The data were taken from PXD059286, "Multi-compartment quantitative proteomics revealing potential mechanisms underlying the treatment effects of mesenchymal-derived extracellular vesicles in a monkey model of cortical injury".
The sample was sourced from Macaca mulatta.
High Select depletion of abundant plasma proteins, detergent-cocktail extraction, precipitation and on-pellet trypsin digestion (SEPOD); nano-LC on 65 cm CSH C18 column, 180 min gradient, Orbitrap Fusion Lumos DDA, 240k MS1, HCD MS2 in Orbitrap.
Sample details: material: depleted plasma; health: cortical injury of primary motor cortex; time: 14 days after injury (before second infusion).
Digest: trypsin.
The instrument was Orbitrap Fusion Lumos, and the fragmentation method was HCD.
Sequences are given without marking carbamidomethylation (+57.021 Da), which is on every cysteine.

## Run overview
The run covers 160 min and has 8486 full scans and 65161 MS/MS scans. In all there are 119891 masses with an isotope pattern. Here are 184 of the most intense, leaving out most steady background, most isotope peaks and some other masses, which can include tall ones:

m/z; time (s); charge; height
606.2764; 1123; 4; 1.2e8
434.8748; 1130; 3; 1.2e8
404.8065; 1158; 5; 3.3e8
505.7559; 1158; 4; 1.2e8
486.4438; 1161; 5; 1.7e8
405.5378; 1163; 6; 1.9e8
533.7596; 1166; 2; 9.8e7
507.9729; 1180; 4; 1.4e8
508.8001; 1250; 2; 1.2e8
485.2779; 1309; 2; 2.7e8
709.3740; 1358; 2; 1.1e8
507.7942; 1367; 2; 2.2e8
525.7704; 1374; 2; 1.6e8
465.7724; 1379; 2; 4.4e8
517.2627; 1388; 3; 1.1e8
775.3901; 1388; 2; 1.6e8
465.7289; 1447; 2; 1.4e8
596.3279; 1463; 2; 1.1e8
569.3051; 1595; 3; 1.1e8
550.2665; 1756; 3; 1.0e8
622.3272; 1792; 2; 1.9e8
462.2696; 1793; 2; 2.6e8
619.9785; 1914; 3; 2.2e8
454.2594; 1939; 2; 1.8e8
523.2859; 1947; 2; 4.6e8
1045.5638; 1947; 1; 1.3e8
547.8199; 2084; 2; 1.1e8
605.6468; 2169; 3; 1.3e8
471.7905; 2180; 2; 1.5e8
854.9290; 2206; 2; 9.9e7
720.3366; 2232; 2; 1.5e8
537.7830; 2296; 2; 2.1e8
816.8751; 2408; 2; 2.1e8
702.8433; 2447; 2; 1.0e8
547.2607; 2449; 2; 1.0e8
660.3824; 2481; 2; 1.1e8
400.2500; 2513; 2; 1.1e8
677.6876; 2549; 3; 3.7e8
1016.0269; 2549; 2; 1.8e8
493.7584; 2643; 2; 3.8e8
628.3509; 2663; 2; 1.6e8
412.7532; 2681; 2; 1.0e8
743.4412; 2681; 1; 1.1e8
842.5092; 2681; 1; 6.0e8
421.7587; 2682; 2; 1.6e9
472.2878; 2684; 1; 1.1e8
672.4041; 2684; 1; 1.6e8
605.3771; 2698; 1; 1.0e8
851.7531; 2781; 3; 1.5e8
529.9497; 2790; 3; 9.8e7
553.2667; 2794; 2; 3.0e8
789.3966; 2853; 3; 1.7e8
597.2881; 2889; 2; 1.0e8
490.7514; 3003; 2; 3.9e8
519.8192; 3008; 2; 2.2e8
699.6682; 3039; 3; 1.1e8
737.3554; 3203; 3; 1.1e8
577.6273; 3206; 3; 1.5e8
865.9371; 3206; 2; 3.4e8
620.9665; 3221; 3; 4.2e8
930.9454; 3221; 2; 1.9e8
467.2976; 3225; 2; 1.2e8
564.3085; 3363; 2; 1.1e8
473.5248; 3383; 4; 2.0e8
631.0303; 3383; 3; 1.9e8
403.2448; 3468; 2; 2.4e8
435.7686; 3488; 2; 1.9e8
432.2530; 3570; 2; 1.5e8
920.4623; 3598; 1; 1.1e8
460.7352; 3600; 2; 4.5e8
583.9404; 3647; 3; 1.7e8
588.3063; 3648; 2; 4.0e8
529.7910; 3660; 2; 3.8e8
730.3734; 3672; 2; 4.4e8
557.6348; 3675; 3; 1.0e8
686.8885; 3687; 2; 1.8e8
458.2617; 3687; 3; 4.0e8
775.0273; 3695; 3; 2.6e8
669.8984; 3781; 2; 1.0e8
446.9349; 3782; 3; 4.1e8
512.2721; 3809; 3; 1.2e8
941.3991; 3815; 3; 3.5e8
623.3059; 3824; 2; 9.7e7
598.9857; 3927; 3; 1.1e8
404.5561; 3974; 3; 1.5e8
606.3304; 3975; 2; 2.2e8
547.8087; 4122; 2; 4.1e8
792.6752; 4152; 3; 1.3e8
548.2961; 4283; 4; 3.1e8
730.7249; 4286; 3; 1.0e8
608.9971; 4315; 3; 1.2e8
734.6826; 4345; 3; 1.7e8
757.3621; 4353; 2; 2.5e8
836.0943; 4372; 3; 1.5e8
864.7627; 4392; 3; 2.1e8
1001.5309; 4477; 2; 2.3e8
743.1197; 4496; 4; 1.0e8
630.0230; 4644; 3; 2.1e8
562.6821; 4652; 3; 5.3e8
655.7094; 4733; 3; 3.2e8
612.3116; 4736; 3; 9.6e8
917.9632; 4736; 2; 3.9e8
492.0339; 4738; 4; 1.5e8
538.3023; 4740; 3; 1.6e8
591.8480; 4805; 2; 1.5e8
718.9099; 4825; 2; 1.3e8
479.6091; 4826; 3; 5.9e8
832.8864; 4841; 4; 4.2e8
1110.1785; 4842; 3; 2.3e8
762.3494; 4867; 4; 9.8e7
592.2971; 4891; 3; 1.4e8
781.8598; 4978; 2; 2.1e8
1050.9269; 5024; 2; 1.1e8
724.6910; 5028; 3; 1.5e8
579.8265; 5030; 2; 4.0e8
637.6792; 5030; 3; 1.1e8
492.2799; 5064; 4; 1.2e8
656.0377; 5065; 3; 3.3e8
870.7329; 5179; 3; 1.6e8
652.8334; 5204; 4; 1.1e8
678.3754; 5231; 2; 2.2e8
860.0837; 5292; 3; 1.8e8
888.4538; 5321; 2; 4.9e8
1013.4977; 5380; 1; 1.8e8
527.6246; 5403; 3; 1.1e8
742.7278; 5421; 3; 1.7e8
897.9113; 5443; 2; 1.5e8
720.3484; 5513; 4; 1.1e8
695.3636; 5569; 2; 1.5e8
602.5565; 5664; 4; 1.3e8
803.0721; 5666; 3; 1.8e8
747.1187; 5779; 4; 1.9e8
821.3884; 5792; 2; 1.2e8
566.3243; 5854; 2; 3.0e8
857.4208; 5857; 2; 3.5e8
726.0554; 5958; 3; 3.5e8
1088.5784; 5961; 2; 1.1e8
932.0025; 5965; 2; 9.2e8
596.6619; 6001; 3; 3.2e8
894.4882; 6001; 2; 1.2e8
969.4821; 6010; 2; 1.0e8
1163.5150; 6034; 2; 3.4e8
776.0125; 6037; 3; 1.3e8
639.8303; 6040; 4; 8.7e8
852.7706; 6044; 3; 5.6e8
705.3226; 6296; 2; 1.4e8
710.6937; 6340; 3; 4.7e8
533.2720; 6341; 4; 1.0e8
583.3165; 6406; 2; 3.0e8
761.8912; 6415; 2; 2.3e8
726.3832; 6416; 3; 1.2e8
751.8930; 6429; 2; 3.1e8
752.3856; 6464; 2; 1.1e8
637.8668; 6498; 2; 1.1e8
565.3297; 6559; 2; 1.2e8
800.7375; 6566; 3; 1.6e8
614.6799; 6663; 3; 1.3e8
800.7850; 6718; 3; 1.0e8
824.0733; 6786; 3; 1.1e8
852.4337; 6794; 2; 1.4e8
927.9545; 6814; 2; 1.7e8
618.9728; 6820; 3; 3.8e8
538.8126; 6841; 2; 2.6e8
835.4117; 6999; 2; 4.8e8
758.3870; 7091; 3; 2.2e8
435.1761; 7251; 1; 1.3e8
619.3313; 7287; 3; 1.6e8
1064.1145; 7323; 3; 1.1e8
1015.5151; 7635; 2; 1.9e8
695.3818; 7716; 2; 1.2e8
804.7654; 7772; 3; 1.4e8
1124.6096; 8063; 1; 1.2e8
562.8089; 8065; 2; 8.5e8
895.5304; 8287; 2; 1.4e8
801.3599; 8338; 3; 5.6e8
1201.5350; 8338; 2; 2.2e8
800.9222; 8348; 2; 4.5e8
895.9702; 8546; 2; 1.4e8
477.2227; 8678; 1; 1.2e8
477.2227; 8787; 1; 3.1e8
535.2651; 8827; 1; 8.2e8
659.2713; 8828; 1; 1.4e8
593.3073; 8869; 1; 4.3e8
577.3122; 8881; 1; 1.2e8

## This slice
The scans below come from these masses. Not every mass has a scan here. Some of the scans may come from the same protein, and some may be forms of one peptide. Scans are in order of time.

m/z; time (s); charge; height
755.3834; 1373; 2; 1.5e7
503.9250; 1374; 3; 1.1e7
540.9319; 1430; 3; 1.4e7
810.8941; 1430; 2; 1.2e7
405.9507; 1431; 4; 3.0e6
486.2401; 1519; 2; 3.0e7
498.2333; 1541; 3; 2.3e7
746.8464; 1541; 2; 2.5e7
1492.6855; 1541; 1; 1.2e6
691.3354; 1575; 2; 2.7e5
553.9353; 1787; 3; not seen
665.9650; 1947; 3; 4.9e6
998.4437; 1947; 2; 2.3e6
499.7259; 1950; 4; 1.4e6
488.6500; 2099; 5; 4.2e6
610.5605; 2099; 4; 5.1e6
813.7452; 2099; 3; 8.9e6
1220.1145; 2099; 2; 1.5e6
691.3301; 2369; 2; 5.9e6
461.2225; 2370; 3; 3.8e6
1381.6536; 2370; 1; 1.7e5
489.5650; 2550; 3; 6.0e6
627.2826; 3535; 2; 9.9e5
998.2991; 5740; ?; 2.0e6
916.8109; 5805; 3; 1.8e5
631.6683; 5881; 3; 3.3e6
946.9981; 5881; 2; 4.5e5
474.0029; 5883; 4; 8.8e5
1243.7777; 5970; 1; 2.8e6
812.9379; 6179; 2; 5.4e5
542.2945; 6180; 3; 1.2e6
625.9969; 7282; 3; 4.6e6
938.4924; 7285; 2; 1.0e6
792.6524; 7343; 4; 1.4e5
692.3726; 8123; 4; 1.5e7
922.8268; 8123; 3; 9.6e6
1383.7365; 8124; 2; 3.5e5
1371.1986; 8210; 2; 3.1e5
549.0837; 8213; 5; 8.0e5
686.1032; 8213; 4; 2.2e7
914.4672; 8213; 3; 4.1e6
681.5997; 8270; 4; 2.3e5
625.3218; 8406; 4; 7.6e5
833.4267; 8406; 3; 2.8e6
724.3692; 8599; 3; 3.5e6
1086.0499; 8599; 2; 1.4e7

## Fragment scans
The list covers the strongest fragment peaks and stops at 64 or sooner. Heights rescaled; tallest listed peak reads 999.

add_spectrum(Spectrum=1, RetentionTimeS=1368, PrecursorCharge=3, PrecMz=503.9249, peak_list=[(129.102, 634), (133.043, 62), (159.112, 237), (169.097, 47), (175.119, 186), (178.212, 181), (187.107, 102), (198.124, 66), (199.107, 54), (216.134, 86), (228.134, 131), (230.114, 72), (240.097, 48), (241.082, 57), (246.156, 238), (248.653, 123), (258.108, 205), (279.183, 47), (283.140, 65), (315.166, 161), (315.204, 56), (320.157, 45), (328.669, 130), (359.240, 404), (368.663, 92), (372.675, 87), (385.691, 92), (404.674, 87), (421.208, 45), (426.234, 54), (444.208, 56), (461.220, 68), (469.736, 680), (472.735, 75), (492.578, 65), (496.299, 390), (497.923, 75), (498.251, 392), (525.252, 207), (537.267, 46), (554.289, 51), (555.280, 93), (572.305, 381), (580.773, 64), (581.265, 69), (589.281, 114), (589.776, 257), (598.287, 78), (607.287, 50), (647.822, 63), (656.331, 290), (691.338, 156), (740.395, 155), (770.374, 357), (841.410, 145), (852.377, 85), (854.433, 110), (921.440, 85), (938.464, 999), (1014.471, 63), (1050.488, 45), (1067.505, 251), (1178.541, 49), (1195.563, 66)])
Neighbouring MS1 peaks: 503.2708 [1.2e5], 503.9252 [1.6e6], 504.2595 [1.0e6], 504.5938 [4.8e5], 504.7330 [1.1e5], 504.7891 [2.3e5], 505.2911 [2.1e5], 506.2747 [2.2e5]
Fragment annotation: y1 (175.119), y2 (246.156), y3 (359.240), y4 (496.299), y4^2 (248.653), y5 (656.331), y5^2 (328.669), y6 (770.374), y6^2 (385.691), y7 (841.410), y7^2 (421.208), y8 (938.464), y8^2 (469.736), y9 (1067.505), y10 (1195.563), y10^2 (598.287), y11^2 (647.822), y12^2 (691.338), b2 (216.134), b3 (315.204), b5 (572.305), b7 (740.395), b8 (854.433), b9 (1014.471), y5-17^2 (320.157), y8-17 (921.440), y8-17^2 (461.220), y9-17 (1050.488), y9-18^2 (525.252), y10-17 (1178.541), y10-18^2 (589.281), y10-17^2 (589.776), b2-18 (198.124), b2-17 (199.107), b4-17 (426.234), b5-18 (554.289), b5-17 (555.280), precursor-18^3 (497.923), precursor-17^3 (498.251), int(SV-28) (159.112), int(PA) (169.097), int(SV) (187.107), int(VQ) (228.134), int(QE-28) (230.114), int(QE-18) (240.097), int(QE) (258.108), int(PAN) (283.140), int(SVQ) (315.166), int(SVQE) (444.208), imm(C(cam)) (133.043)
Assignment: KSVQEPANCHLAR
Conf.: very strong
Runners-up: none close
From: a variant or close relative of Serotransferrin (TF, A0A5K1UJL3)

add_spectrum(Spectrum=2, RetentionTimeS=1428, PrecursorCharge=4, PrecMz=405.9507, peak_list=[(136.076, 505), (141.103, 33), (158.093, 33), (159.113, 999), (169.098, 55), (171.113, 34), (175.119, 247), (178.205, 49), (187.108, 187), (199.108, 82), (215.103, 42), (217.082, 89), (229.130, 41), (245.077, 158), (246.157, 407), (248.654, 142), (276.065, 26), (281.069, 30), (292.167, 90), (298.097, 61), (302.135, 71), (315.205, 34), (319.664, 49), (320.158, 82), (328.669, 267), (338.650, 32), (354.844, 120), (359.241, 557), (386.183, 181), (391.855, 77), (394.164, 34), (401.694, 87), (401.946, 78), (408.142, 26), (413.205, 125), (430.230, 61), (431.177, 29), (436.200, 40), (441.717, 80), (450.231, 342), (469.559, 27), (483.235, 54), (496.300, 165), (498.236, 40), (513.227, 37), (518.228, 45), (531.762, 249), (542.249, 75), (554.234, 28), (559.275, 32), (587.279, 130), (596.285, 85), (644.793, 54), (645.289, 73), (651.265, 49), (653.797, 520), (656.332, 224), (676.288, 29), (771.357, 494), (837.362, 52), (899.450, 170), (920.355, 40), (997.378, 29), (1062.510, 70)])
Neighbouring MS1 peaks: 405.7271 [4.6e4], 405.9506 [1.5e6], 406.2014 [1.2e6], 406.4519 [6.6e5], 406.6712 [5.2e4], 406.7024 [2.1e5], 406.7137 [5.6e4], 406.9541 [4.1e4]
Fragment annotation: y1 (175.119), y2 (246.157), y3 (359.241), y4 (496.300), y4^2 (248.654), y5 (656.332), y5^2 (328.669), y6 (771.357), y6^2 (386.183), y7 (899.450), y7^2 (450.231), y8 (1062.510), y8^2 (531.762), y8^3 (354.844), y9^2 (596.285), y10^2 (653.797), y10^3 (436.200), y12^3 (498.236), b3 (315.205), b4 (430.230), b5 (559.275), b8^2 (483.235), y1-17 (158.093), y2-17 (229.130), y5-17^2 (320.158), y7-17^2 (441.717), y9-18^2 (587.279), y10-18^2 (644.793), y10-17^2 (645.289), b2-17 (199.108), b4-17 (413.205), b5-17 (542.249), precursor-17^4 (401.694), int(SV-28) (159.113), int(SV-18) (169.098), int(SV) (187.108), int(VD) (215.103), int(DE-28) (217.082), int(DE) (245.077), int(DC) (276.065), int(YK) (292.167), int(CH) (298.097), int(SVD) (302.135), int(DEY) (408.142), int(SVDE) (431.177), imm(Y) (136.076), precursor-17^4 M+1 (401.946)
Assignment: KSVDEYKDCHLAR
Conf.: very strong
Runners-up: none close
From: Serotransferrin (TF, A0A5K1UJL3)

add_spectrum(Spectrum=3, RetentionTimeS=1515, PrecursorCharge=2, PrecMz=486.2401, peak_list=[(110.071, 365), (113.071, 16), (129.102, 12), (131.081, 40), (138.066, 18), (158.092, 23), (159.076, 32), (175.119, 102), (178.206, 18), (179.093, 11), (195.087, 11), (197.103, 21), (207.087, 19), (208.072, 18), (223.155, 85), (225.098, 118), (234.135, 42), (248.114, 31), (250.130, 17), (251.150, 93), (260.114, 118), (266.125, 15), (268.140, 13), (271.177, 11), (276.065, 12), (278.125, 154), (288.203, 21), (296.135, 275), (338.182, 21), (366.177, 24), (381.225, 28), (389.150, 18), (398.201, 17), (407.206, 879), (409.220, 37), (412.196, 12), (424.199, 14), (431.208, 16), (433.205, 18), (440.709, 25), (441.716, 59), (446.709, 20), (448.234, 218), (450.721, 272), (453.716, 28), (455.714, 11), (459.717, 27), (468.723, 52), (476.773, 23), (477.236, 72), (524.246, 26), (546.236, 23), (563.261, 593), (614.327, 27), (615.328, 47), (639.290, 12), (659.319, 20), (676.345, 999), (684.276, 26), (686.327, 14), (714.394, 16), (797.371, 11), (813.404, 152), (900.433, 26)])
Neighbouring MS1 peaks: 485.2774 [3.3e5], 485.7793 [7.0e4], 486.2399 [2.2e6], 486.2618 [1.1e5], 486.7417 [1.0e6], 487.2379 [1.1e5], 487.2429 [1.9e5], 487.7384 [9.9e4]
Fragment annotation: y1 (175.119), y2 (288.203), y3 (448.234), y4 (563.261), y5 (676.345), y6 (813.404), y6^2 (407.206), y7 (900.433), y7^2 (450.721), b2 (159.076), b3 (296.135), b4 (409.220), b5 (524.246), b6 (684.276), y1-17 (158.092), y2-17 (271.177), y3-17 (431.208), y4-17 (546.236), y5-17 (659.319), y6-18^2 (398.201), y7-18^2 (441.716), b3-18 (278.125), a2 (131.081), a3 (268.140), a4 (381.225), precursor-18^2 (477.236), int(SH-28) (197.103), int(SH-18) (207.087), int(HL-28) (223.155), int(SH) (225.098), int(HL) (251.150), int(DC) (276.065), int(SHL) (338.182), int(HLD) (366.177), int(LDC) (389.150), imm(H) (110.071)
Assignment: ASHLDCIR
Conf.: very strong
Runners-up: none close
From: Serotransferrin (TF, A0A5K1UJL3)

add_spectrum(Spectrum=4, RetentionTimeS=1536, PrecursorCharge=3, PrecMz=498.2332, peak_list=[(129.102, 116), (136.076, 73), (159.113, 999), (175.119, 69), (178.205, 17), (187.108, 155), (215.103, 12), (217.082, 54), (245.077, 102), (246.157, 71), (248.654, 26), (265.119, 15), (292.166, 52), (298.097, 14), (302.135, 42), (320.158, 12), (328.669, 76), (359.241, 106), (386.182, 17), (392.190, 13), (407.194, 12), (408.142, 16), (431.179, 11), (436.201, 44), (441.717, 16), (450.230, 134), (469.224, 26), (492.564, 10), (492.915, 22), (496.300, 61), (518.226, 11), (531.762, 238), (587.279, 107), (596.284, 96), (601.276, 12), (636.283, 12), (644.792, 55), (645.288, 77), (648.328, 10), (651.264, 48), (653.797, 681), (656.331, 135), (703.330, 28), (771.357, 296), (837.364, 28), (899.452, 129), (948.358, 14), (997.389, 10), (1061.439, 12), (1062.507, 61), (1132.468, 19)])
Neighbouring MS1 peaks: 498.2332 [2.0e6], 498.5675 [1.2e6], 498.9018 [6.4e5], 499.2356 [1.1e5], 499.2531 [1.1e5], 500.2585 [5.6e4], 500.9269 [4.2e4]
Compared with scan 2, the neutral mass is about 128.10 Da lighter. Shared peaks include scan 2's y6^2, y7, y7^2, y8, y8^2, y9^2, y10^2 and y10^3. Shifted by that mass: that scan's b3 to 187.108 (b2 here), b4 to 302.135 (b3 here), b5 to 431.179 (b4 here).
Fragment annotation: y1 (175.119), y2 (246.157), y3 (359.241), y4 (496.300), y4^2 (248.654), y5 (656.331), y5^2 (328.669), y6 (771.357), y6^2 (386.182), y7 (899.452), y7^2 (450.230), y8 (1062.507), y8^2 (531.762), y9^2 (596.284), y10^2 (653.797), y10^3 (436.201), y11^2 (703.330), y11^3 (469.224), b2 (187.108), b3 (302.135), b4 (431.179), b7 (837.364), b8 (997.389), y5-17^2 (320.158), y7-17^2 (441.717), y9-18^2 (587.279), y10-18^2 (644.792), y10-17^2 (645.288), a2 (159.113), int(VD) (215.103), int(DE-28) (217.082), int(DE) (245.077), int(YK) (292.166), int(CH) (298.097), int(YKD) (407.194), int(DEY) (408.142), imm(Y) (136.076)
Assignment: SVDEYKDCHLAR
Conf.: very strong
Runners-up: none close
From: Serotransferrin (TF, A0A5K1UJL3)

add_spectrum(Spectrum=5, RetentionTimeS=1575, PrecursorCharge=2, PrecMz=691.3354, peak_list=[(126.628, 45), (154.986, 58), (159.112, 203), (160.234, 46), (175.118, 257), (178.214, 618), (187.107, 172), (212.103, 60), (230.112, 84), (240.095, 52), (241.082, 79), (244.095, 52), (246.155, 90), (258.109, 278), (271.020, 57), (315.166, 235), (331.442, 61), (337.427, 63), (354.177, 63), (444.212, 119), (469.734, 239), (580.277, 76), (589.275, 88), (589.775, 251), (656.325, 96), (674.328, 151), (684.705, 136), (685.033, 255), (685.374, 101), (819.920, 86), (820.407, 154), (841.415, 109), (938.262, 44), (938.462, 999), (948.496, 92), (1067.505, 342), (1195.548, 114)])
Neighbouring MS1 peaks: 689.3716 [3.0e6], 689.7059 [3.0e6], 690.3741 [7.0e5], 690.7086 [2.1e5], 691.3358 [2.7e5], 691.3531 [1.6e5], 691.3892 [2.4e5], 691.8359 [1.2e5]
Compared with scan 1, the neutral mass is about 128.10 Da lighter. The peaks in common include that scan's y1, y2, y5, y7, y8, y8^2, y9 and y10. Shifted by that mass: that scan's b3 to 187.107 (b2 here), b5 to 444.212 (b4 here).
Fragment annotation: y1 (175.118), y2 (246.155), y5 (656.325), y7 (841.415), y8 (938.462), y8^2 (469.734), y9 (1067.505), y10 (1195.548), b2 (187.107), b3 (315.166), b4 (444.212), y10-18^2 (589.275), y10-17^2 (589.775), a2 (159.112), int(QE-28) (230.112), int(QE-18) (240.095), int(QE) (258.109)
Assignment: SVQEPANCHLAR
Conf.: very strong
Runners-up: none close
From: a variant or close relative of Serotransferrin (TF, A0A5K1UJL3)

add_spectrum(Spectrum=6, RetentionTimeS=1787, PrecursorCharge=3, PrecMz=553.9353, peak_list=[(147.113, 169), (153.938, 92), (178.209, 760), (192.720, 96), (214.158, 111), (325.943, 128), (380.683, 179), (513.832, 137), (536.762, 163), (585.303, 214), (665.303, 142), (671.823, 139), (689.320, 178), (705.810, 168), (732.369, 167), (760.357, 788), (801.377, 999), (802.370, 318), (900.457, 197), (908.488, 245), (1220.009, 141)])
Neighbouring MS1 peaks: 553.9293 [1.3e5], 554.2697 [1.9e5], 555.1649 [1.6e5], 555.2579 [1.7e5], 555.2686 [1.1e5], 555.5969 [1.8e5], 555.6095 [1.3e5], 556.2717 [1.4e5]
Fragment annotation: y1 (147.113), y5 (585.303), y7 (801.377), b5 (689.320), b6 (760.357), b6^2 (380.683), a6 (732.369)
Assignment: SVRWCAVSEHEATK
Conf.: strong
Runners-up: none close
From: Serotransferrin (TF, A0A5K1UJL3)

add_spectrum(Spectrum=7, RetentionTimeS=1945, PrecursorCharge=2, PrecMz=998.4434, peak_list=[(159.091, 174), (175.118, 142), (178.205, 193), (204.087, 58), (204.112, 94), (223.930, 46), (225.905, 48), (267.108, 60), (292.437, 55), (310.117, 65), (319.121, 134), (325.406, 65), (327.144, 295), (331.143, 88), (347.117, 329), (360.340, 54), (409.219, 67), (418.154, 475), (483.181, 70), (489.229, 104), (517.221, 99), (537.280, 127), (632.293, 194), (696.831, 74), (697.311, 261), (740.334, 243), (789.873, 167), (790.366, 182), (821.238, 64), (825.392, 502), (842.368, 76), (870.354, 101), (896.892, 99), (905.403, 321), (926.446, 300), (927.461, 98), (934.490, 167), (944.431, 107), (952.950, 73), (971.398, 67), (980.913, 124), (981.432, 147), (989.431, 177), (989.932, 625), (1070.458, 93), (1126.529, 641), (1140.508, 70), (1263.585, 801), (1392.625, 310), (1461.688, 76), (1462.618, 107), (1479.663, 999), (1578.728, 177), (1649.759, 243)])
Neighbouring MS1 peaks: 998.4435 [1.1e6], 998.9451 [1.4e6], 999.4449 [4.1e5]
Fragment annotation: y1 (175.118), y3 (409.219), y4 (537.280), y5 (697.311), y6 (825.392), y7 (926.446), y9 (1126.529), y10 (1263.585), y10^2 (632.293), y11 (1392.625), y12 (1479.663), y12^2 (740.334), y13 (1578.728), y13^2 (789.873), y14 (1649.759), y15^2 (905.403), b2 (347.117), b3 (418.154), b4 (517.221), b7 (870.354), y12-17 (1462.618), y15-17^2 (896.892), a2 (319.121), a4 (489.229), precursor-18^2 (989.431), precursor-17^2 (989.932), int(EH) (267.108), int(CAV) (331.143), int(SEHE) (483.181), imm(W) (159.091)
Assignment: WCAVSEHEATKCQSFR
Conf.: very strong
Runners-up: none close
From: Serotransferrin (TF, A0A5K1UJL3)

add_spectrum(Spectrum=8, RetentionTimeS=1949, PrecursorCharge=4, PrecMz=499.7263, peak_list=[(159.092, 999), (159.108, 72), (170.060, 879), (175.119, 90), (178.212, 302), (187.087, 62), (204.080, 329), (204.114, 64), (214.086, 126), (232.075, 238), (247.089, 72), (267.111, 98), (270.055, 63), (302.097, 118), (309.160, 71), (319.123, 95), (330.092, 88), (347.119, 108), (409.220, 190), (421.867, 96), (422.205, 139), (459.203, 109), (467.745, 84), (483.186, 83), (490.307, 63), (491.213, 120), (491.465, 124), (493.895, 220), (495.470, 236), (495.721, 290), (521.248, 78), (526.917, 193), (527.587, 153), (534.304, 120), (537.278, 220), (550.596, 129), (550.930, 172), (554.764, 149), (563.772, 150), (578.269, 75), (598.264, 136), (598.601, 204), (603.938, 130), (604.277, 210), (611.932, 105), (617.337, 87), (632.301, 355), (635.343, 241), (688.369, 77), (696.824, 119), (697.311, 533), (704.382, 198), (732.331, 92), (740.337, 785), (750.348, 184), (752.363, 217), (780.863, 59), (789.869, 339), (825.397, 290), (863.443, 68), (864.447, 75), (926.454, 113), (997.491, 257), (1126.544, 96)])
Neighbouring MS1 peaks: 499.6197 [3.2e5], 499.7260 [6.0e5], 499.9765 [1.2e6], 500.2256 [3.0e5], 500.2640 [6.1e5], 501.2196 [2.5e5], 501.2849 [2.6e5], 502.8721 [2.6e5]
Same neutral mass as scan 7, at another charge and at about the same time. Shared peaks include scan 7's y4, y5, y6, y7, y9, y10^2, y12^2 and y13^2.
Fragment annotation: y1 (175.119), y3 (409.220), y4 (537.278), y5 (697.311), y6 (825.397), y7 (926.454), y8 (997.491), y9 (1126.544), y9^2 (563.772), y10^2 (632.301), y10^3 (421.867), y11^2 (696.824), y12^2 (740.337), y12^3 (493.895), y13^2 (789.869), y13^3 (526.917), y14^3 (550.596), y15^3 (603.938), b2 (347.119), y9-18^2 (554.764), y13-18^2 (780.863), a2 (319.123), precursor-17^4 (495.470), int(CA-28) (204.080), int(CA) (232.075), int(EH) (267.111), int(SEHE) (483.186), imm(W) (159.092), y10^3 M+1 (422.205), precursor-17^4 M+1 (495.721), y14^3 M+1 (550.930), y15^3 M+1 (604.277)
Assignment: WCAVSEHEATKCQSFR
Conf.: very strong
Runners-up: none close
From: Serotransferrin (TF, A0A5K1UJL3)

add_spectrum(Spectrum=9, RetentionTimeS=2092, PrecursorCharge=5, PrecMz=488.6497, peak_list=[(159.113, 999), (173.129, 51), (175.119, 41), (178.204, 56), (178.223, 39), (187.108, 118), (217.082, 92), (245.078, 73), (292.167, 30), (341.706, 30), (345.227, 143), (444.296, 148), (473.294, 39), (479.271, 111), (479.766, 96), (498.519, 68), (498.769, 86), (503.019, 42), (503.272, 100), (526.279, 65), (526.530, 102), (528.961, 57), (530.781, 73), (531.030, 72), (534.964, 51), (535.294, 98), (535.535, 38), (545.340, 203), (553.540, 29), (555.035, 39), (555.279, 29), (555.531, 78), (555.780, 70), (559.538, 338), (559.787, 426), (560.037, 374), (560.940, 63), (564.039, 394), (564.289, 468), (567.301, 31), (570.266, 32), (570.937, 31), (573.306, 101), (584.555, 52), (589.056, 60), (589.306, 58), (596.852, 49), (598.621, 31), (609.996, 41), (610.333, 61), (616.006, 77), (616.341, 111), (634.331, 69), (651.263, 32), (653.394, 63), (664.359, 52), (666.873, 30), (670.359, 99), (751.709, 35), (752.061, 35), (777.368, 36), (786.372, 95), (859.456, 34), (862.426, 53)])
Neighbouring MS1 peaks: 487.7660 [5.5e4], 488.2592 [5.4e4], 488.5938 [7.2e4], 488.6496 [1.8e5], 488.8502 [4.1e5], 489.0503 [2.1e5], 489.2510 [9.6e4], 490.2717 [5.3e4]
Relative to scan 4, the neutral mass is about 946.53 Da heavier. The peaks in common include scan 4's b2 and y1. Shifted by that mass, divided by the ion's charge: scan 4's y6^2 to 859.456 (y15^2 here), y10^3 to 751.709 (y19^3 here).
Fragment annotation: y1 (175.119), y3 (345.227), y4 (444.296), y5 (545.340), y6^2 (341.706), y11^2 (596.852), y12^2 (653.394), y14^3 (534.964), y15^2 (859.456), y15^3 (573.306), y16^3 (616.006), y17^3 (670.359), y19^3 (751.709), b2 (187.108), a2 (159.113), y16^3 M+1 (616.341)
Assignment: SVDEYKDCHLARVPSHTVVAR
Conf.: very strong
Runners-up: none close
From: Serotransferrin (TF, A0A5K1UJL3)

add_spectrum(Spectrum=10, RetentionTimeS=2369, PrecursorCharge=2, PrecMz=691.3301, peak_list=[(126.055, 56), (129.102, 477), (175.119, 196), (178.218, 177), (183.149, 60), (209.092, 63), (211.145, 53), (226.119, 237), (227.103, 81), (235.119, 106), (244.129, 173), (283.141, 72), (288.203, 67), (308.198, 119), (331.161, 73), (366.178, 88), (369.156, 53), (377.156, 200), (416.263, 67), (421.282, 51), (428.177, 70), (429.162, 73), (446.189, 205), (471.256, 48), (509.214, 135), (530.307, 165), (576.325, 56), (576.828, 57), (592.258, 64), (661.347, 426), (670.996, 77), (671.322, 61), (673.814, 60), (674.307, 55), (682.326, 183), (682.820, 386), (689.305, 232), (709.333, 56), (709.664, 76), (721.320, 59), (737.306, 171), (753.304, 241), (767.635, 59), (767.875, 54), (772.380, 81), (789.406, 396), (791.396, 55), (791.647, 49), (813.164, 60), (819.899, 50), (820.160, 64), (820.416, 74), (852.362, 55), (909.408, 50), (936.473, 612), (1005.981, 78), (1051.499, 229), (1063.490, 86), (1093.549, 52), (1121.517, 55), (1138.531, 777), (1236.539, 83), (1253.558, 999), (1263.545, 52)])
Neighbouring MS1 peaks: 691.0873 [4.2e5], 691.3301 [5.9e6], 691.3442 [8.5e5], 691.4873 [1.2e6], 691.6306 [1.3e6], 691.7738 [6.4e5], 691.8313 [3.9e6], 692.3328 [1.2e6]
Fragment annotation: y1 (175.119), y2 (288.203), y3 (416.263), y4 (530.307), y5 (661.347), y6 (789.406), y7 (936.473), y8 (1051.499), y9 (1138.531), y10 (1253.558), b2 (244.129), b3 (331.161), b4 (446.189), b6 (721.320), b7 (852.362), y6-17 (772.380), y9-17 (1121.517), y10-17 (1236.539), b2-18 (226.119), b2-17 (227.103), b4-18 (428.177), b4-17 (429.162), precursor-18^2 (682.326), precursor-17^2 (682.820)
Assignment: KDSDFQMNQLR
Conf.: very strong
Runners-up: none close
From: Serotransferrin (TF, A0A5K1UJL3)

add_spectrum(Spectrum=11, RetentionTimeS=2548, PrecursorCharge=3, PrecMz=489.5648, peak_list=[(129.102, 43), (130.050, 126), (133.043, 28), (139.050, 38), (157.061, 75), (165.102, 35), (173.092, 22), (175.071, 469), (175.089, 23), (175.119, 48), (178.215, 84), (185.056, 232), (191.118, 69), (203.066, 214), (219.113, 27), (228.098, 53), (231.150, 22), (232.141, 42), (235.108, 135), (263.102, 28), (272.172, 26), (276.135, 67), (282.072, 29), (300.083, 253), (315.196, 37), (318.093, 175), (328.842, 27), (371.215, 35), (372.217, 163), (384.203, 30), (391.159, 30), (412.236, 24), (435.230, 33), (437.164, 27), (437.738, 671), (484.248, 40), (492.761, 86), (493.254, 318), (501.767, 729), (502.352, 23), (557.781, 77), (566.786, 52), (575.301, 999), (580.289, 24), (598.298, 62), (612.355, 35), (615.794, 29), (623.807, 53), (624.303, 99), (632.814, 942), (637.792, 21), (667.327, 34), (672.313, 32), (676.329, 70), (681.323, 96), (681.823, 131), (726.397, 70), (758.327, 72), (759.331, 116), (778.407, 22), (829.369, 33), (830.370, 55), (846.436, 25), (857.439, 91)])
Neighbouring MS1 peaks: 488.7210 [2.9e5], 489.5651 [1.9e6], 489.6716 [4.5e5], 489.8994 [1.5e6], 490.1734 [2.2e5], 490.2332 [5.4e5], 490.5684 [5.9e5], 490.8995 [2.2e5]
Fragment annotation: y1 (175.119), y2 (232.141), y5^2 (315.196), y6^2 (372.217), y7^2 (437.738), y8^2 (501.767), y9^2 (575.301), y10^2 (632.814), y11^2 (676.329), b2 (203.066), b3 (318.093), y3-17 (371.215), y5-17 (612.355), y6-17 (726.397), y7-17 (857.439), y8-17^2 (493.254), y9-17^2 (566.786), y10-18^2 (623.807), y10-17^2 (624.303), y11-18^2 (667.327), b2-18 (185.056), b3-18 (300.083), a2 (175.071), int(DF-28) (235.108), int(DF) (263.102), int(FQ) (276.135), int(DFQ) (391.159)
Assignment: DSDFQMNQLRGR
Conf.: very strong
Runners-up: none close
From: Serotransferrin (TF, A0A5K1UJL3)

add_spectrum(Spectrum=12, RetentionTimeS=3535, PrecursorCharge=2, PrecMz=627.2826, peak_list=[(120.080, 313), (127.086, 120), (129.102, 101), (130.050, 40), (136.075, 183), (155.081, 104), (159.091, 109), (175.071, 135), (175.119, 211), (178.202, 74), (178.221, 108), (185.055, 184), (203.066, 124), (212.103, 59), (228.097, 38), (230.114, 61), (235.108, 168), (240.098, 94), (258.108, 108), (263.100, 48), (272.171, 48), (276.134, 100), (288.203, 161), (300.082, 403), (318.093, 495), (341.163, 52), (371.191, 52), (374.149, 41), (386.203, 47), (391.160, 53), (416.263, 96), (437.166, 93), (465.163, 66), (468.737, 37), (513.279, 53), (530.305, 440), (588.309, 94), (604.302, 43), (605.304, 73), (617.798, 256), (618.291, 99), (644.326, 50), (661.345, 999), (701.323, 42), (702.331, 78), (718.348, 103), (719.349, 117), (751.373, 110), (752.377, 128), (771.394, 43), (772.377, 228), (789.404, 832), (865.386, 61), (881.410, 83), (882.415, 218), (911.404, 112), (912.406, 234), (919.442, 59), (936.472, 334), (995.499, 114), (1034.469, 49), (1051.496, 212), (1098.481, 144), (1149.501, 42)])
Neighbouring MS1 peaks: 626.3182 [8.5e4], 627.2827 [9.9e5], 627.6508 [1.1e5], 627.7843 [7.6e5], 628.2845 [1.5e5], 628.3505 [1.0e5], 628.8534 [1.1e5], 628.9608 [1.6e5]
Against scan 10, the neutral mass is about 128.10 Da lighter. Recurring here: scan 10's y1, y2, y3, y4, y5, y6, y7 and y8. Moved by the same mass: scan 10's b3 to 203.066 (b2 here), b4 to 318.093 (b3 here).
Fragment annotation: y1 (175.119), y2 (288.203), y3 (416.263), y4 (530.305), y5 (661.345), y6 (789.404), y7 (936.472), y7^2 (468.737), y8 (1051.496), b2 (203.066), b3 (318.093), b4 (465.163), y4-17 (513.279), y6-17 (772.377), y7-17 (919.442), y8-17 (1034.469), b2-18 (185.055), b3-18 (300.082), a2 (175.071), a4 (437.166), int(FQ) (276.134), int(QMN) (374.149), int(DFQ) (391.160), imm(F) (120.080)
Assignment: DSDFQMNQLR
Conf.: very strong
Runners-up: none close
From: Serotransferrin (TF, A0A5K1UJL3)

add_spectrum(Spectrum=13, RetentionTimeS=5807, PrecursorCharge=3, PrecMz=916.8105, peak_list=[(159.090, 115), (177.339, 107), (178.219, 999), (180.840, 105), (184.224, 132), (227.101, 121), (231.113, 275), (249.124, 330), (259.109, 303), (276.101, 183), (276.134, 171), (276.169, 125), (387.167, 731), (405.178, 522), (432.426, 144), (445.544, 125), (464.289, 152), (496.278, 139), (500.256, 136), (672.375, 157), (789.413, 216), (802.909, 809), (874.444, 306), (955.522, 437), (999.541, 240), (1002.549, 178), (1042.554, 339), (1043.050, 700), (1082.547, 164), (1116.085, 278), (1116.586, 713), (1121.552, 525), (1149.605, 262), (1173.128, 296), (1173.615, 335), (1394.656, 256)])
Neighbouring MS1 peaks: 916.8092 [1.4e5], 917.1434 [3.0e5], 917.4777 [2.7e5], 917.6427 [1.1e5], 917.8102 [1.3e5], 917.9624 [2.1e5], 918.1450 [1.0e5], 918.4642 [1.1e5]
Fragment annotation: y4 (464.289), y8 (874.444), y9 (1002.549), y10 (1149.605), y17^2 (955.522), y19^2 (1042.554), y20^2 (1116.085), b3 (405.178), b2-18 (259.109), b3-18 (387.167), b4-18 (500.256), a2 (249.124), y19^2 M+1 (1043.050), y20^2 M+1 (1116.586)
Assignment: EFQLFSSPHGKDLLFKDSAHGFLK
Conf.: strong
Runners-up: none close
From: Serotransferrin (TF, A0A5K1UJL3)

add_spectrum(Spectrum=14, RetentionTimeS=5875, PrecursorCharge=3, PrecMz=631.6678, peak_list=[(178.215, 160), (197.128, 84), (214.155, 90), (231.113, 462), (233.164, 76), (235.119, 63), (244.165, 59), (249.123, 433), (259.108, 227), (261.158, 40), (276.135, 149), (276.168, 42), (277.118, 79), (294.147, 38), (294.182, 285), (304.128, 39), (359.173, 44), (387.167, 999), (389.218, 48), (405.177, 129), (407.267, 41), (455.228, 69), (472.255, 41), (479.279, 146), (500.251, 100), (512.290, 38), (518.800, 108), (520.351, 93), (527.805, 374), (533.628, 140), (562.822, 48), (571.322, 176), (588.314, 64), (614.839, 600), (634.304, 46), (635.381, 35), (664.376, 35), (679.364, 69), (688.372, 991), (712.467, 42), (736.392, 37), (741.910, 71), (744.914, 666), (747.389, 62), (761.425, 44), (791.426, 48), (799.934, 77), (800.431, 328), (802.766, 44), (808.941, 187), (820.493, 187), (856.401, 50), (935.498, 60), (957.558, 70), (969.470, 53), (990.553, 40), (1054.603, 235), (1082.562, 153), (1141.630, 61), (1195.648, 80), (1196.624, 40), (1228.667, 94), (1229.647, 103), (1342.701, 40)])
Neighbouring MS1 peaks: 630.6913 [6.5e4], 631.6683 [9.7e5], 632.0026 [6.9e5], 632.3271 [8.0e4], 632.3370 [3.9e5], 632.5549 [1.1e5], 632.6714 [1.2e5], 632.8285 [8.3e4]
Against scan 13, this peptide measures about 855.43 Da lighter. Shared peaks include that scan's b3. Moved by the same mass, divided by the ion's charge: scan 13's y10 to 294.182 (y2 here), y17^2 to 527.805 (y9^2 here), y19^2 to 614.839 (y11^2 here), y20^2 to 688.372 (y12^2 here).
Fragment annotation: y2 (294.182), y3 (407.267), y4 (520.351), y5 (635.381), y7 (820.493), y8 (957.558), y8^2 (479.279), y9 (1054.603), y9^2 (527.805), y10 (1141.630), y10^2 (571.322), y11 (1228.667), y11^2 (614.839), y12^2 (688.372), y13^2 (744.914), y14^2 (808.941), b2 (277.118), b3 (405.177), y9-18^2 (518.800), y12-18^2 (679.364), y14-18^2 (799.934), y14-17^2 (800.431), b2-18 (259.108), b3-18 (387.167), b4-18 (500.251), a2 (249.123), int(LF-28) (233.164), int(PH) (235.119), int(LF) (261.158), int(FQ) (276.135), int(FQL) (389.218)
Assignment: EFQLFSSPHGKDLLFK
Conf.: very strong
Runners-up: none close
From: Serotransferrin (TF, A0A5K1UJL3)

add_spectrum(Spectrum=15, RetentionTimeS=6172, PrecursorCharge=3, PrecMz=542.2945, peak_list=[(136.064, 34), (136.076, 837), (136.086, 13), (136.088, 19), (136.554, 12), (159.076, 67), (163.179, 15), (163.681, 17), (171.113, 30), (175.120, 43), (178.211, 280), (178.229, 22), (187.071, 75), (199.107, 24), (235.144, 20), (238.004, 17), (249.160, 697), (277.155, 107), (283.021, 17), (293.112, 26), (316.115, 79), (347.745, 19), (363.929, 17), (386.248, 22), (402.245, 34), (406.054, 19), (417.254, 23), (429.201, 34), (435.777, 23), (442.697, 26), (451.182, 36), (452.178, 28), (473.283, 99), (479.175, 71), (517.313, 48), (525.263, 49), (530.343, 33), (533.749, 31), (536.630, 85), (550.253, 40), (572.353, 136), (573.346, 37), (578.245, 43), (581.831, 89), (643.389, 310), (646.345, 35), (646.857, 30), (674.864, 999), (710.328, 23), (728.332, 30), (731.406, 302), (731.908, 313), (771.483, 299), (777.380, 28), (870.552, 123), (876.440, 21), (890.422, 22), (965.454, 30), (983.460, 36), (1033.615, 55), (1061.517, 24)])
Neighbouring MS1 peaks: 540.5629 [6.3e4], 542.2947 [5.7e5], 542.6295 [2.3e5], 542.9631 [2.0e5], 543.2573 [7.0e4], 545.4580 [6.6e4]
Fragment annotation: y1 (175.120), y3 (402.245), y4 (473.283), y5 (572.353), y6 (643.389), y7 (771.483), y7^2 (386.248), y8 (870.552), y8^2 (435.777), y9 (1033.615), y9^2 (517.313), y10^2 (581.831), y11^2 (646.345), y12^2 (674.864), y13^2 (731.406), b2 (277.155), b8-17 (965.454), a2 (249.160), int(GE-28) (159.076), int(LG) (171.113), int(GE) (187.071), int(EY) (293.112), int(GEE) (316.115), int(LGEE) (429.201), int(GEEY) (479.175), imm(Y) (136.076), y13^2 M+1 (731.908)
Assignment: YLGEEYVKAVANLR
Conf.: very strong
Runners-up: none close
From: a variant or close relative of Serotransferrin (TF, A0A5K1UJL3)

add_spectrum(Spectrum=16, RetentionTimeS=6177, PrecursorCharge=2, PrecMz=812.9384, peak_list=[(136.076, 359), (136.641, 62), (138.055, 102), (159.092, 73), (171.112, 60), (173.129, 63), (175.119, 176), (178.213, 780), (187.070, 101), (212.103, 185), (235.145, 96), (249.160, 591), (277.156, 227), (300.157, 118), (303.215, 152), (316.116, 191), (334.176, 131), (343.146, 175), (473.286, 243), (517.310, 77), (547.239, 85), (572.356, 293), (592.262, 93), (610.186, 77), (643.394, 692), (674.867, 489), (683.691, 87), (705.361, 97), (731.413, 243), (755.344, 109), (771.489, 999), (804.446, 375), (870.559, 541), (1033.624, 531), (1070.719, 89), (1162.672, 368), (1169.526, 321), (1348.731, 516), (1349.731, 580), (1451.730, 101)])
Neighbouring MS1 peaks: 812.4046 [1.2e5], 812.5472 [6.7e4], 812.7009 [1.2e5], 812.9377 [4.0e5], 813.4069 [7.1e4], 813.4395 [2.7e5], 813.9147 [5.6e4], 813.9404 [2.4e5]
The same neutral mass as scan 15, at another charge and at about the same time. The peaks in common include scan 15's y5, y6, y7, y8, y9, y9^2, y12^2 and y13^2.
Fragment annotation: y1 (175.119), y4 (473.286), y5 (572.356), y6 (643.394), y7 (771.489), y8 (870.559), y9 (1033.624), y9^2 (517.310), y10 (1162.672), y12 (1348.731), y12^2 (674.867), y13^2 (731.413), b2 (277.156), b3 (334.176), b5 (592.262), a2 (249.160), int(LG) (171.112), int(LGE) (300.157), int(GEE) (316.116), imm(Y) (136.076), y12 M+1 (1349.731)
Assignment: YLGEEYVKAVANLR
Conf.: very strong
Runners-up: none close
From: a variant or close relative of Serotransferrin (TF, A0A5K1UJL3)

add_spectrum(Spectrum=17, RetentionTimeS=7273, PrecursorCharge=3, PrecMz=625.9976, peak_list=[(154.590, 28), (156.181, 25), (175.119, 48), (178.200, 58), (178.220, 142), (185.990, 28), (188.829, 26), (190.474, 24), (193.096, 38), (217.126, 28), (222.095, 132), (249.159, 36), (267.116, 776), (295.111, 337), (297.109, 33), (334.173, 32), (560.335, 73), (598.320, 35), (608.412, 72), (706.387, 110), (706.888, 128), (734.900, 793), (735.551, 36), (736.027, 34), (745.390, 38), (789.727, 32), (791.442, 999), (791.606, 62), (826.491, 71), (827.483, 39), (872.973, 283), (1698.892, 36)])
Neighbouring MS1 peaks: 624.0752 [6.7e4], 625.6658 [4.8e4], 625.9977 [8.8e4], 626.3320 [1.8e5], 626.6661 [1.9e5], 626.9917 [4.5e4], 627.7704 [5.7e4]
Fragment annotation: y1 (175.119), y9^2 (560.335), y11^2 (706.387), y12^2 (734.900), y13^2 (791.442), y14^2 (872.973), b2 (295.111), y7-17 (826.491), a2 (267.116), y11^2 M+1 (706.888)
Assignment: MYLGYEYITAIRNLR
Conf.: strong
Runners-up: none close
From: Serotransferrin (TF, A0A5K1UJL3)

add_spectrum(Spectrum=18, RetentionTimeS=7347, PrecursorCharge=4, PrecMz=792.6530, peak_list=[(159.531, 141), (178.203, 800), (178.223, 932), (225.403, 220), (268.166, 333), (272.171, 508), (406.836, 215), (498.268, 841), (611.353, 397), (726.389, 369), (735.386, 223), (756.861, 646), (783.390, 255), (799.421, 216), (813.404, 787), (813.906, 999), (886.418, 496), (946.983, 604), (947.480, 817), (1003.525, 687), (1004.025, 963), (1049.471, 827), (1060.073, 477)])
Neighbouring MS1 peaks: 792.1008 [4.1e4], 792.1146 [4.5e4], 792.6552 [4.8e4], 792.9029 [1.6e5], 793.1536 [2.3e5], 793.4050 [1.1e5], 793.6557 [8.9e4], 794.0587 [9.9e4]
Fragment annotation: y2 (272.171), y4 (498.268), y5 (611.353), y7 (886.418), y8 (1049.471), b14^2 (756.861), b15^2 (813.404), b18^2 (946.983), b19^2 (1003.525), b20^2 (1060.073), int(PIG) (268.166), b15^2 M+1 (813.906), b18^2 M+1 (947.480), b19^2 M+1 (1004.025)
Assignment: KSCHTGLGRSAGWNIPIGLLYCDLPEPR
Conf.: strong
Runners-up: none close
From: Serotransferrin (TF, A0A5K1UJL3)

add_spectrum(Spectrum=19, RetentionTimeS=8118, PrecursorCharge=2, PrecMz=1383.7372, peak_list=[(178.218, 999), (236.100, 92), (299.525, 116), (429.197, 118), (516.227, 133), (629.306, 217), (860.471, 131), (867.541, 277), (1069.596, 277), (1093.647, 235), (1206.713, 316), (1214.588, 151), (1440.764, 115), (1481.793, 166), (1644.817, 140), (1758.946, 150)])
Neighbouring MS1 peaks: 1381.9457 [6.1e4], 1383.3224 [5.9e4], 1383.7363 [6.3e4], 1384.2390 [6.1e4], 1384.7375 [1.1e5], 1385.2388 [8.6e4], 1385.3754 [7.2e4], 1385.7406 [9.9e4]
Fragment annotation: y7 (867.541), y9 (1093.647), y10 (1206.713), y12 (1481.793), y13 (1644.817), y18^2 (1069.596), b5 (516.227), b6 (629.306)
Assignment: SAGWNIPIGLLYCDLPEPRKPLEK
Conf.: strong
Runners-up: none close
From: Serotransferrin (TF, A0A5K1UJL3)

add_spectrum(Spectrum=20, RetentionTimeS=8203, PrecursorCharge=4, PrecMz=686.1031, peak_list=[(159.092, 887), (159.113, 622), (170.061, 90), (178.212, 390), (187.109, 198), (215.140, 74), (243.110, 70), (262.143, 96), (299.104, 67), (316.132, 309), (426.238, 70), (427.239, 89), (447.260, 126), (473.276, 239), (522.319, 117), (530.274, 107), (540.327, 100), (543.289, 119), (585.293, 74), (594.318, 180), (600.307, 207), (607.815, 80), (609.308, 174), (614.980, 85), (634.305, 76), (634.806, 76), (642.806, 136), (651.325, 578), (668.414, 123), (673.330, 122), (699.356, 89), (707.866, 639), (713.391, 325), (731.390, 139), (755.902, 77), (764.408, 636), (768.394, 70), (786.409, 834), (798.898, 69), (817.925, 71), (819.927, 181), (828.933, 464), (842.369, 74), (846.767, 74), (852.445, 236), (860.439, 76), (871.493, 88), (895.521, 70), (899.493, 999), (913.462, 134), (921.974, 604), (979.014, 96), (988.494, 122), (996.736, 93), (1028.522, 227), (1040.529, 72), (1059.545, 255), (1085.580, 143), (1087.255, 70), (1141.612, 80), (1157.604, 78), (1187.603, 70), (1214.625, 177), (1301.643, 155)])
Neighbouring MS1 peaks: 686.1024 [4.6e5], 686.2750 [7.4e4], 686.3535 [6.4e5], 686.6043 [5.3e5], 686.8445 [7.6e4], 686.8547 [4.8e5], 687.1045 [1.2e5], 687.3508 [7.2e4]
Fragment annotation: y2 (262.143), y4 (447.260), y6 (731.390), y7 (860.439), y8 (988.494), y9 (1059.545), y9^2 (530.274), y10 (1187.603), y11 (1301.643), y11^2 (651.325), y12^2 (707.866), y13^2 (764.408), y14^2 (828.933), y15^2 (921.974), y15^3 (614.980), y22^3 (852.445), b2 (187.109), b7 (673.330), b8 (786.409), b9 (899.493), b10 (1085.580), b10^2 (543.289), b11 (1214.625), b11^2 (607.815), y6-18 (713.391), y10-18^2 (585.293), y11-17^2 (642.806), y12-17^2 (699.356), y13-17^2 (755.902), y14-18^2 (819.927), y15-17^2 (913.462), b8-18 (768.394), a2 (159.113), int(NQ) (243.110), int(WE) (316.132), imm(W) (159.092)
Assignment: SVGGKEDLIWELLNQAQEHFGKDK
Conf.: very strong
Runners-up: none close
From: Serotransferrin (TF, A0A5K1UJL3)

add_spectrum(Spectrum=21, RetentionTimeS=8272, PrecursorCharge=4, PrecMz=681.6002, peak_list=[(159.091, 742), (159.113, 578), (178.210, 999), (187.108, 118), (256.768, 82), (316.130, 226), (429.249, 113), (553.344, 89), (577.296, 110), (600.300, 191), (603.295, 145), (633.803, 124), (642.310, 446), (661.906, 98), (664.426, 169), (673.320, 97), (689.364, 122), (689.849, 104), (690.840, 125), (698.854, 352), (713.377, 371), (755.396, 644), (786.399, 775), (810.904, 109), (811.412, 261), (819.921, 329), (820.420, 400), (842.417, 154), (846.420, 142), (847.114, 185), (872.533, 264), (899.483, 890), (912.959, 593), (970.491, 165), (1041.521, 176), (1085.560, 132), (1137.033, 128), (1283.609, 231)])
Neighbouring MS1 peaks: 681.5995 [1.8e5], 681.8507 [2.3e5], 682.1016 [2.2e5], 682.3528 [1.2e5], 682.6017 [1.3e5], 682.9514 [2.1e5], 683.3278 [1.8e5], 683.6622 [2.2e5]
Relative to scan 20, this peptide measures about 18.01 Da lighter. Recurring here: that scan's b2, b7, b8, b9 and b10. Shifted by that mass: scan 20's y6 to 713.377, y7 to 842.417, y8 to 970.491, y9 to 1041.521, y11 to 1283.609.
Fragment annotation: y6 (713.377), y7 (842.417), y8 (970.491), y9 (1041.521), y11 (1283.609), y11^2 (642.310), y12^2 (698.854), y13^2 (755.396), y14^2 (819.921), y15^2 (912.959), y22^3 (846.420), b2 (187.108), b5 (429.249), b7 (673.320), b8 (786.399), b9 (899.483), b10 (1085.560), y11-17^2 (633.803), y12-18^2 (689.849), y14-18^2 (810.904), y14-17^2 (811.412), a2 (159.113), int(WE) (316.130), imm(W) (159.091), y14^2 M+1 (820.420)
Assignment: SVGGKEDLIWELLNQAQEHFGKD(-h2o)K
Conf.: strong
Runners-up: none close
From: Serotransferrin (TF, A0A5K1UJL3)

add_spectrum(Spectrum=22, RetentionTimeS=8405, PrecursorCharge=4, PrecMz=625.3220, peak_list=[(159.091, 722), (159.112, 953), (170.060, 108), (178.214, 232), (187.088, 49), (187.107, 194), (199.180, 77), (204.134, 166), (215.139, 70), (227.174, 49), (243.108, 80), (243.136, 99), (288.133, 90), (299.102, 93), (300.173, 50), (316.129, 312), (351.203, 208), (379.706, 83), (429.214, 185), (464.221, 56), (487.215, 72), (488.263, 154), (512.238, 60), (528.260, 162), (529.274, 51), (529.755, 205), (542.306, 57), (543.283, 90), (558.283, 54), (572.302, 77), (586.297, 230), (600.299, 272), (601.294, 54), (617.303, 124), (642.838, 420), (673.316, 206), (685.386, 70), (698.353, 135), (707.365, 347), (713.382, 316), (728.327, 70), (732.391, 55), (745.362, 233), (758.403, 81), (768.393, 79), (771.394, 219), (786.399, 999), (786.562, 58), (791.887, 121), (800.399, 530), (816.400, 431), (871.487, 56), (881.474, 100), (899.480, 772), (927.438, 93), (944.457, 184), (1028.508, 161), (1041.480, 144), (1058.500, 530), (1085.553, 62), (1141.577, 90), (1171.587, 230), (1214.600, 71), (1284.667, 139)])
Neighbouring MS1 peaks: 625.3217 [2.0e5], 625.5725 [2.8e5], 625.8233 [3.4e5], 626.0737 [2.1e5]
Relative to scan 20, this peptide measures about 243.12 Da lighter. Recurring here: scan 20's b2, b7, b8, b9, b10^2 and b11. Moved by the same mass: scan 20's y4 to 204.134 (y2 here), y6 to 488.263 (y4 here), y7 to 617.303 (y5 here), y8 to 745.362 (y6 here), y11 to 1058.500 (y9 here).
Fragment annotation: y2 (204.134), y3 (351.203), y4 (488.263), y5 (617.303), y6 (745.362), y7 (816.400), y8 (944.457), y9 (1058.500), y9^2 (529.755), y10 (1171.587), y10^2 (586.297), y11 (1284.667), y11^2 (642.838), y12^2 (707.365), y13^2 (800.399), y20^3 (771.394), b2 (187.107), b6 (558.283), b7 (673.316), b8 (786.399), b9 (899.480), b10 (1085.553), b10^2 (543.283), b11 (1214.600), y8-17 (927.438), y8-17^2 (464.221), y9-17 (1041.480), y12-18^2 (698.353), y13-17^2 (791.887), b8-18 (768.393), b9-18 (881.474), a2 (159.112), a8 (758.403), a9 (871.487), int(LI-28) (199.180), int(EL-28) (215.139), int(LI) (227.174), int(NQ) (243.108), int(EL) (243.136), int(WE-28) (288.133), int(IW) (300.173), int(WE) (316.129), int(IWE) (429.214), imm(W) (159.091)
Assignment: SVGGKEDLIWELLNQAQEHFGK
Conf.: very strong
Runners-up: none close
From: Serotransferrin (TF, A0A5K1UJL3)

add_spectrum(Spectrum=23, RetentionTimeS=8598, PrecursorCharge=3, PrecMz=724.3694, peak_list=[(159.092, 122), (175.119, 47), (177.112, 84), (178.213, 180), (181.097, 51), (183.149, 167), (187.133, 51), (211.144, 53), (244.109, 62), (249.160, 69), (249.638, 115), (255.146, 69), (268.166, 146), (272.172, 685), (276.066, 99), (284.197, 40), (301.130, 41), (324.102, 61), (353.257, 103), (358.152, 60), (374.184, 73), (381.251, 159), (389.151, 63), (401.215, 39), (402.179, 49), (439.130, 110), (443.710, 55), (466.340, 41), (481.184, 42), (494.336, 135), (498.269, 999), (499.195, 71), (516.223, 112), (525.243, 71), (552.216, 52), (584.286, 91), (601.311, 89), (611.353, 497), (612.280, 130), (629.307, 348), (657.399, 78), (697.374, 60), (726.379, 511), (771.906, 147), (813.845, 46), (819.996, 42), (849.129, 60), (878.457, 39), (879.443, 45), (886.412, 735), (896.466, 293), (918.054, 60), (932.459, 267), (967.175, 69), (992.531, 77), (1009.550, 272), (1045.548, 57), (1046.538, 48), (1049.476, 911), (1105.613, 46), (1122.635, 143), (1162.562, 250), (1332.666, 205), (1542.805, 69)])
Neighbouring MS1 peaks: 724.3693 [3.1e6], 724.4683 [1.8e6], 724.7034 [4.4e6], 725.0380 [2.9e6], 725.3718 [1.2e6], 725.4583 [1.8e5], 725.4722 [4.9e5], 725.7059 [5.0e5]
Against scan 19, the neutral mass is about 595.37 Da lighter. Recurring here: that scan's b5 and b6. Moved by the same mass, divided by the ion's charge: scan 19's y7 to 272.172 (y2 here), y9 to 498.269 (y4 here), y10 to 611.353 (y5 here), y12 to 886.412 (y7 here), y18^2 to 771.906 (y13^2 here).
Fragment annotation: y1 (175.119), y2 (272.172), y3 (401.215), y4 (498.269), y4^2 (249.638), y5 (611.353), y6 (726.379), y7 (886.412), y7^2 (443.710), y8 (1049.476), y8^2 (525.243), y9 (1162.562), y11 (1332.666), y13 (1542.805), y13^2 (771.906), b4 (402.179), b5 (516.223), b6 (629.307), b9 (896.466), b10 (1009.550), b11 (1122.635), y2-17 (255.146), b5-17 (499.195), b6-17 (612.280), b9-18 (878.457), b9-17 (879.443), b10-17 (992.531), b11-17 (1105.613), a4 (374.184), a6 (601.311), int(IP-28) (183.149), int(IP) (211.144), int(GW) (244.109), int(PIG) (268.166), int(CD) (276.066), int(IGL) (284.197), int(WN) (301.130), int(YC) (324.102), int(GWN) (358.152), int(IPIG) (381.251), int(CDL) (389.151), int(YCD) (439.130), int(PIGLL) (494.336), int(LYCD) (552.216), int(PIGLLY) (657.399), imm(W) (159.092)
Assignment: SAGWNIPIGLLYCDLPEPR
Conf.: very strong
Runners-up: none close
From: Serotransferrin (TF, A0A5K1UJL3)

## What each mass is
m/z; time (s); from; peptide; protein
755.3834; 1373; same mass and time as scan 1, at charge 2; KSVQEPANCHLAR; a variant or close relative of Serotransferrin (A0A5K1UJL3)
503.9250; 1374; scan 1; KSVQEPANCHLAR; a variant or close relative of Serotransferrin (A0A5K1UJL3)
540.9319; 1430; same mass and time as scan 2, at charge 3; KSVDEYKDCHLAR; Serotransferrin (A0A5K1UJL3)
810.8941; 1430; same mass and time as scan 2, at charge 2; KSVDEYKDCHLAR; Serotransferrin (A0A5K1UJL3)
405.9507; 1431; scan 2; KSVDEYKDCHLAR; Serotransferrin (A0A5K1UJL3)
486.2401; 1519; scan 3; ASHLDCIR; Serotransferrin (A0A5K1UJL3)
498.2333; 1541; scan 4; SVDEYKDCHLAR; Serotransferrin (A0A5K1UJL3)
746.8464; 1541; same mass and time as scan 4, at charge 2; SVDEYKDCHLAR; Serotransferrin (A0A5K1UJL3)
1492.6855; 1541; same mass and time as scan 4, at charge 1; SVDEYKDCHLAR; Serotransferrin (A0A5K1UJL3)
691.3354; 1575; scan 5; SVQEPANCHLAR; a variant or close relative of Serotransferrin (A0A5K1UJL3)
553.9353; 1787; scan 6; SVRWCAVSEHEATK; Serotransferrin (A0A5K1UJL3)
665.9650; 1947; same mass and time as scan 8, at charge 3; WCAVSEHEATKCQSFR; Serotransferrin (A0A5K1UJL3)
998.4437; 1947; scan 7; WCAVSEHEATKCQSFR; Serotransferrin (A0A5K1UJL3)
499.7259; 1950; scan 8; WCAVSEHEATKCQSFR; Serotransferrin (A0A5K1UJL3)
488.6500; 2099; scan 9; SVDEYKDCHLARVPSHTVVAR; Serotransferrin (A0A5K1UJL3)
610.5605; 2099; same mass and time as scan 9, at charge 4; SVDEYKDCHLARVPSHTVVAR; Serotransferrin (A0A5K1UJL3)
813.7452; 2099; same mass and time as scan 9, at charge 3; SVDEYKDCHLARVPSHTVVAR; Serotransferrin (A0A5K1UJL3)
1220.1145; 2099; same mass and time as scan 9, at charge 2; SVDEYKDCHLARVPSHTVVAR; Serotransferrin (A0A5K1UJL3)
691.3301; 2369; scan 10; KDSDFQMNQLR; Serotransferrin (A0A5K1UJL3)
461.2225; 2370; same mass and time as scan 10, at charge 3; KDSDFQMNQLR; Serotransferrin (A0A5K1UJL3)
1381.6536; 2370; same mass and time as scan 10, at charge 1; KDSDFQMNQLR; Serotransferrin (A0A5K1UJL3)
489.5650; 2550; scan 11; DSDFQMNQLRGR; Serotransferrin (A0A5K1UJL3)
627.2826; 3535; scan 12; DSDFQMNQLR; Serotransferrin (A0A5K1UJL3)
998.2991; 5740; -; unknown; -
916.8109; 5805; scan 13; EFQLFSSPHGKDLLFKDSAHGFLK; Serotransferrin (A0A5K1UJL3)
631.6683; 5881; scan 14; EFQLFSSPHGKDLLFK; Serotransferrin (A0A5K1UJL3)
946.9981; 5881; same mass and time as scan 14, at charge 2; EFQLFSSPHGKDLLFK; Serotransferrin (A0A5K1UJL3)
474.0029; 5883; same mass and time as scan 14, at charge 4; EFQLFSSPHGKDLLFK; Serotransferrin (A0A5K1UJL3)
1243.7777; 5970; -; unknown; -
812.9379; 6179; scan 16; YLGEEYVKAVANLR; a variant or close relative of Serotransferrin (A0A5K1UJL3)
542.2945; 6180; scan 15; YLGEEYVKAVANLR; a variant or close relative of Serotransferrin (A0A5K1UJL3)
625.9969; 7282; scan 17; MYLGYEYITAIRNLR; Serotransferrin (A0A5K1UJL3)
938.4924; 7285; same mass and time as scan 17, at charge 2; MYLGYEYITAIRNLR; Serotransferrin (A0A5K1UJL3)
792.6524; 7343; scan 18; KSCHTGLGRSAGWNIPIGLLYCDLPEPR; Serotransferrin (A0A5K1UJL3)
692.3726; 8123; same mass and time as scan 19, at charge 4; SAGWNIPIGLLYCDLPEPRKPLEK; Serotransferrin (A0A5K1UJL3)
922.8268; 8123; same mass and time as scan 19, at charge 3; SAGWNIPIGLLYCDLPEPRKPLEK; Serotransferrin (A0A5K1UJL3)
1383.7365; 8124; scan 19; SAGWNIPIGLLYCDLPEPRKPLEK; Serotransferrin (A0A5K1UJL3)
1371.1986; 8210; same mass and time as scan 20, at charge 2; SVGGKEDLIWELLNQAQEHFGKDK; Serotransferrin (A0A5K1UJL3)
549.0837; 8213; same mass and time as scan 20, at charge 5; SVGGKEDLIWELLNQAQEHFGKDK; Serotransferrin (A0A5K1UJL3)
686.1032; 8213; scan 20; SVGGKEDLIWELLNQAQEHFGKDK; Serotransferrin (A0A5K1UJL3)
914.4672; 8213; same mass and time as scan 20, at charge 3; SVGGKEDLIWELLNQAQEHFGKDK; Serotransferrin (A0A5K1UJL3)
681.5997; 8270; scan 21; SVGGKEDLIWELLNQAQEHFGKD(-h2o)K; Serotransferrin (A0A5K1UJL3)
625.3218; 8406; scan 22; SVGGKEDLIWELLNQAQEHFGK; Serotransferrin (A0A5K1UJL3)
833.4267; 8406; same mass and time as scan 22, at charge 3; SVGGKEDLIWELLNQAQEHFGK; Serotransferrin (A0A5K1UJL3)
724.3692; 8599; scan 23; SAGWNIPIGLLYCDLPEPR; Serotransferrin (A0A5K1UJL3)
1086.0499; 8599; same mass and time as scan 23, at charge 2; SAGWNIPIGLLYCDLPEPR; Serotransferrin (A0A5K1UJL3)

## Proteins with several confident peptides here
- Scans 1, 2, 3, 4, 5, 6, 7, 8, 9, 10, 11, 12, 13, 14, 15, 16, 17, 18, 19, 20, 21, 22 and 23: 20 peptides of Serotransferrin (TF, A0A5K1UJL3) or of its close relatives.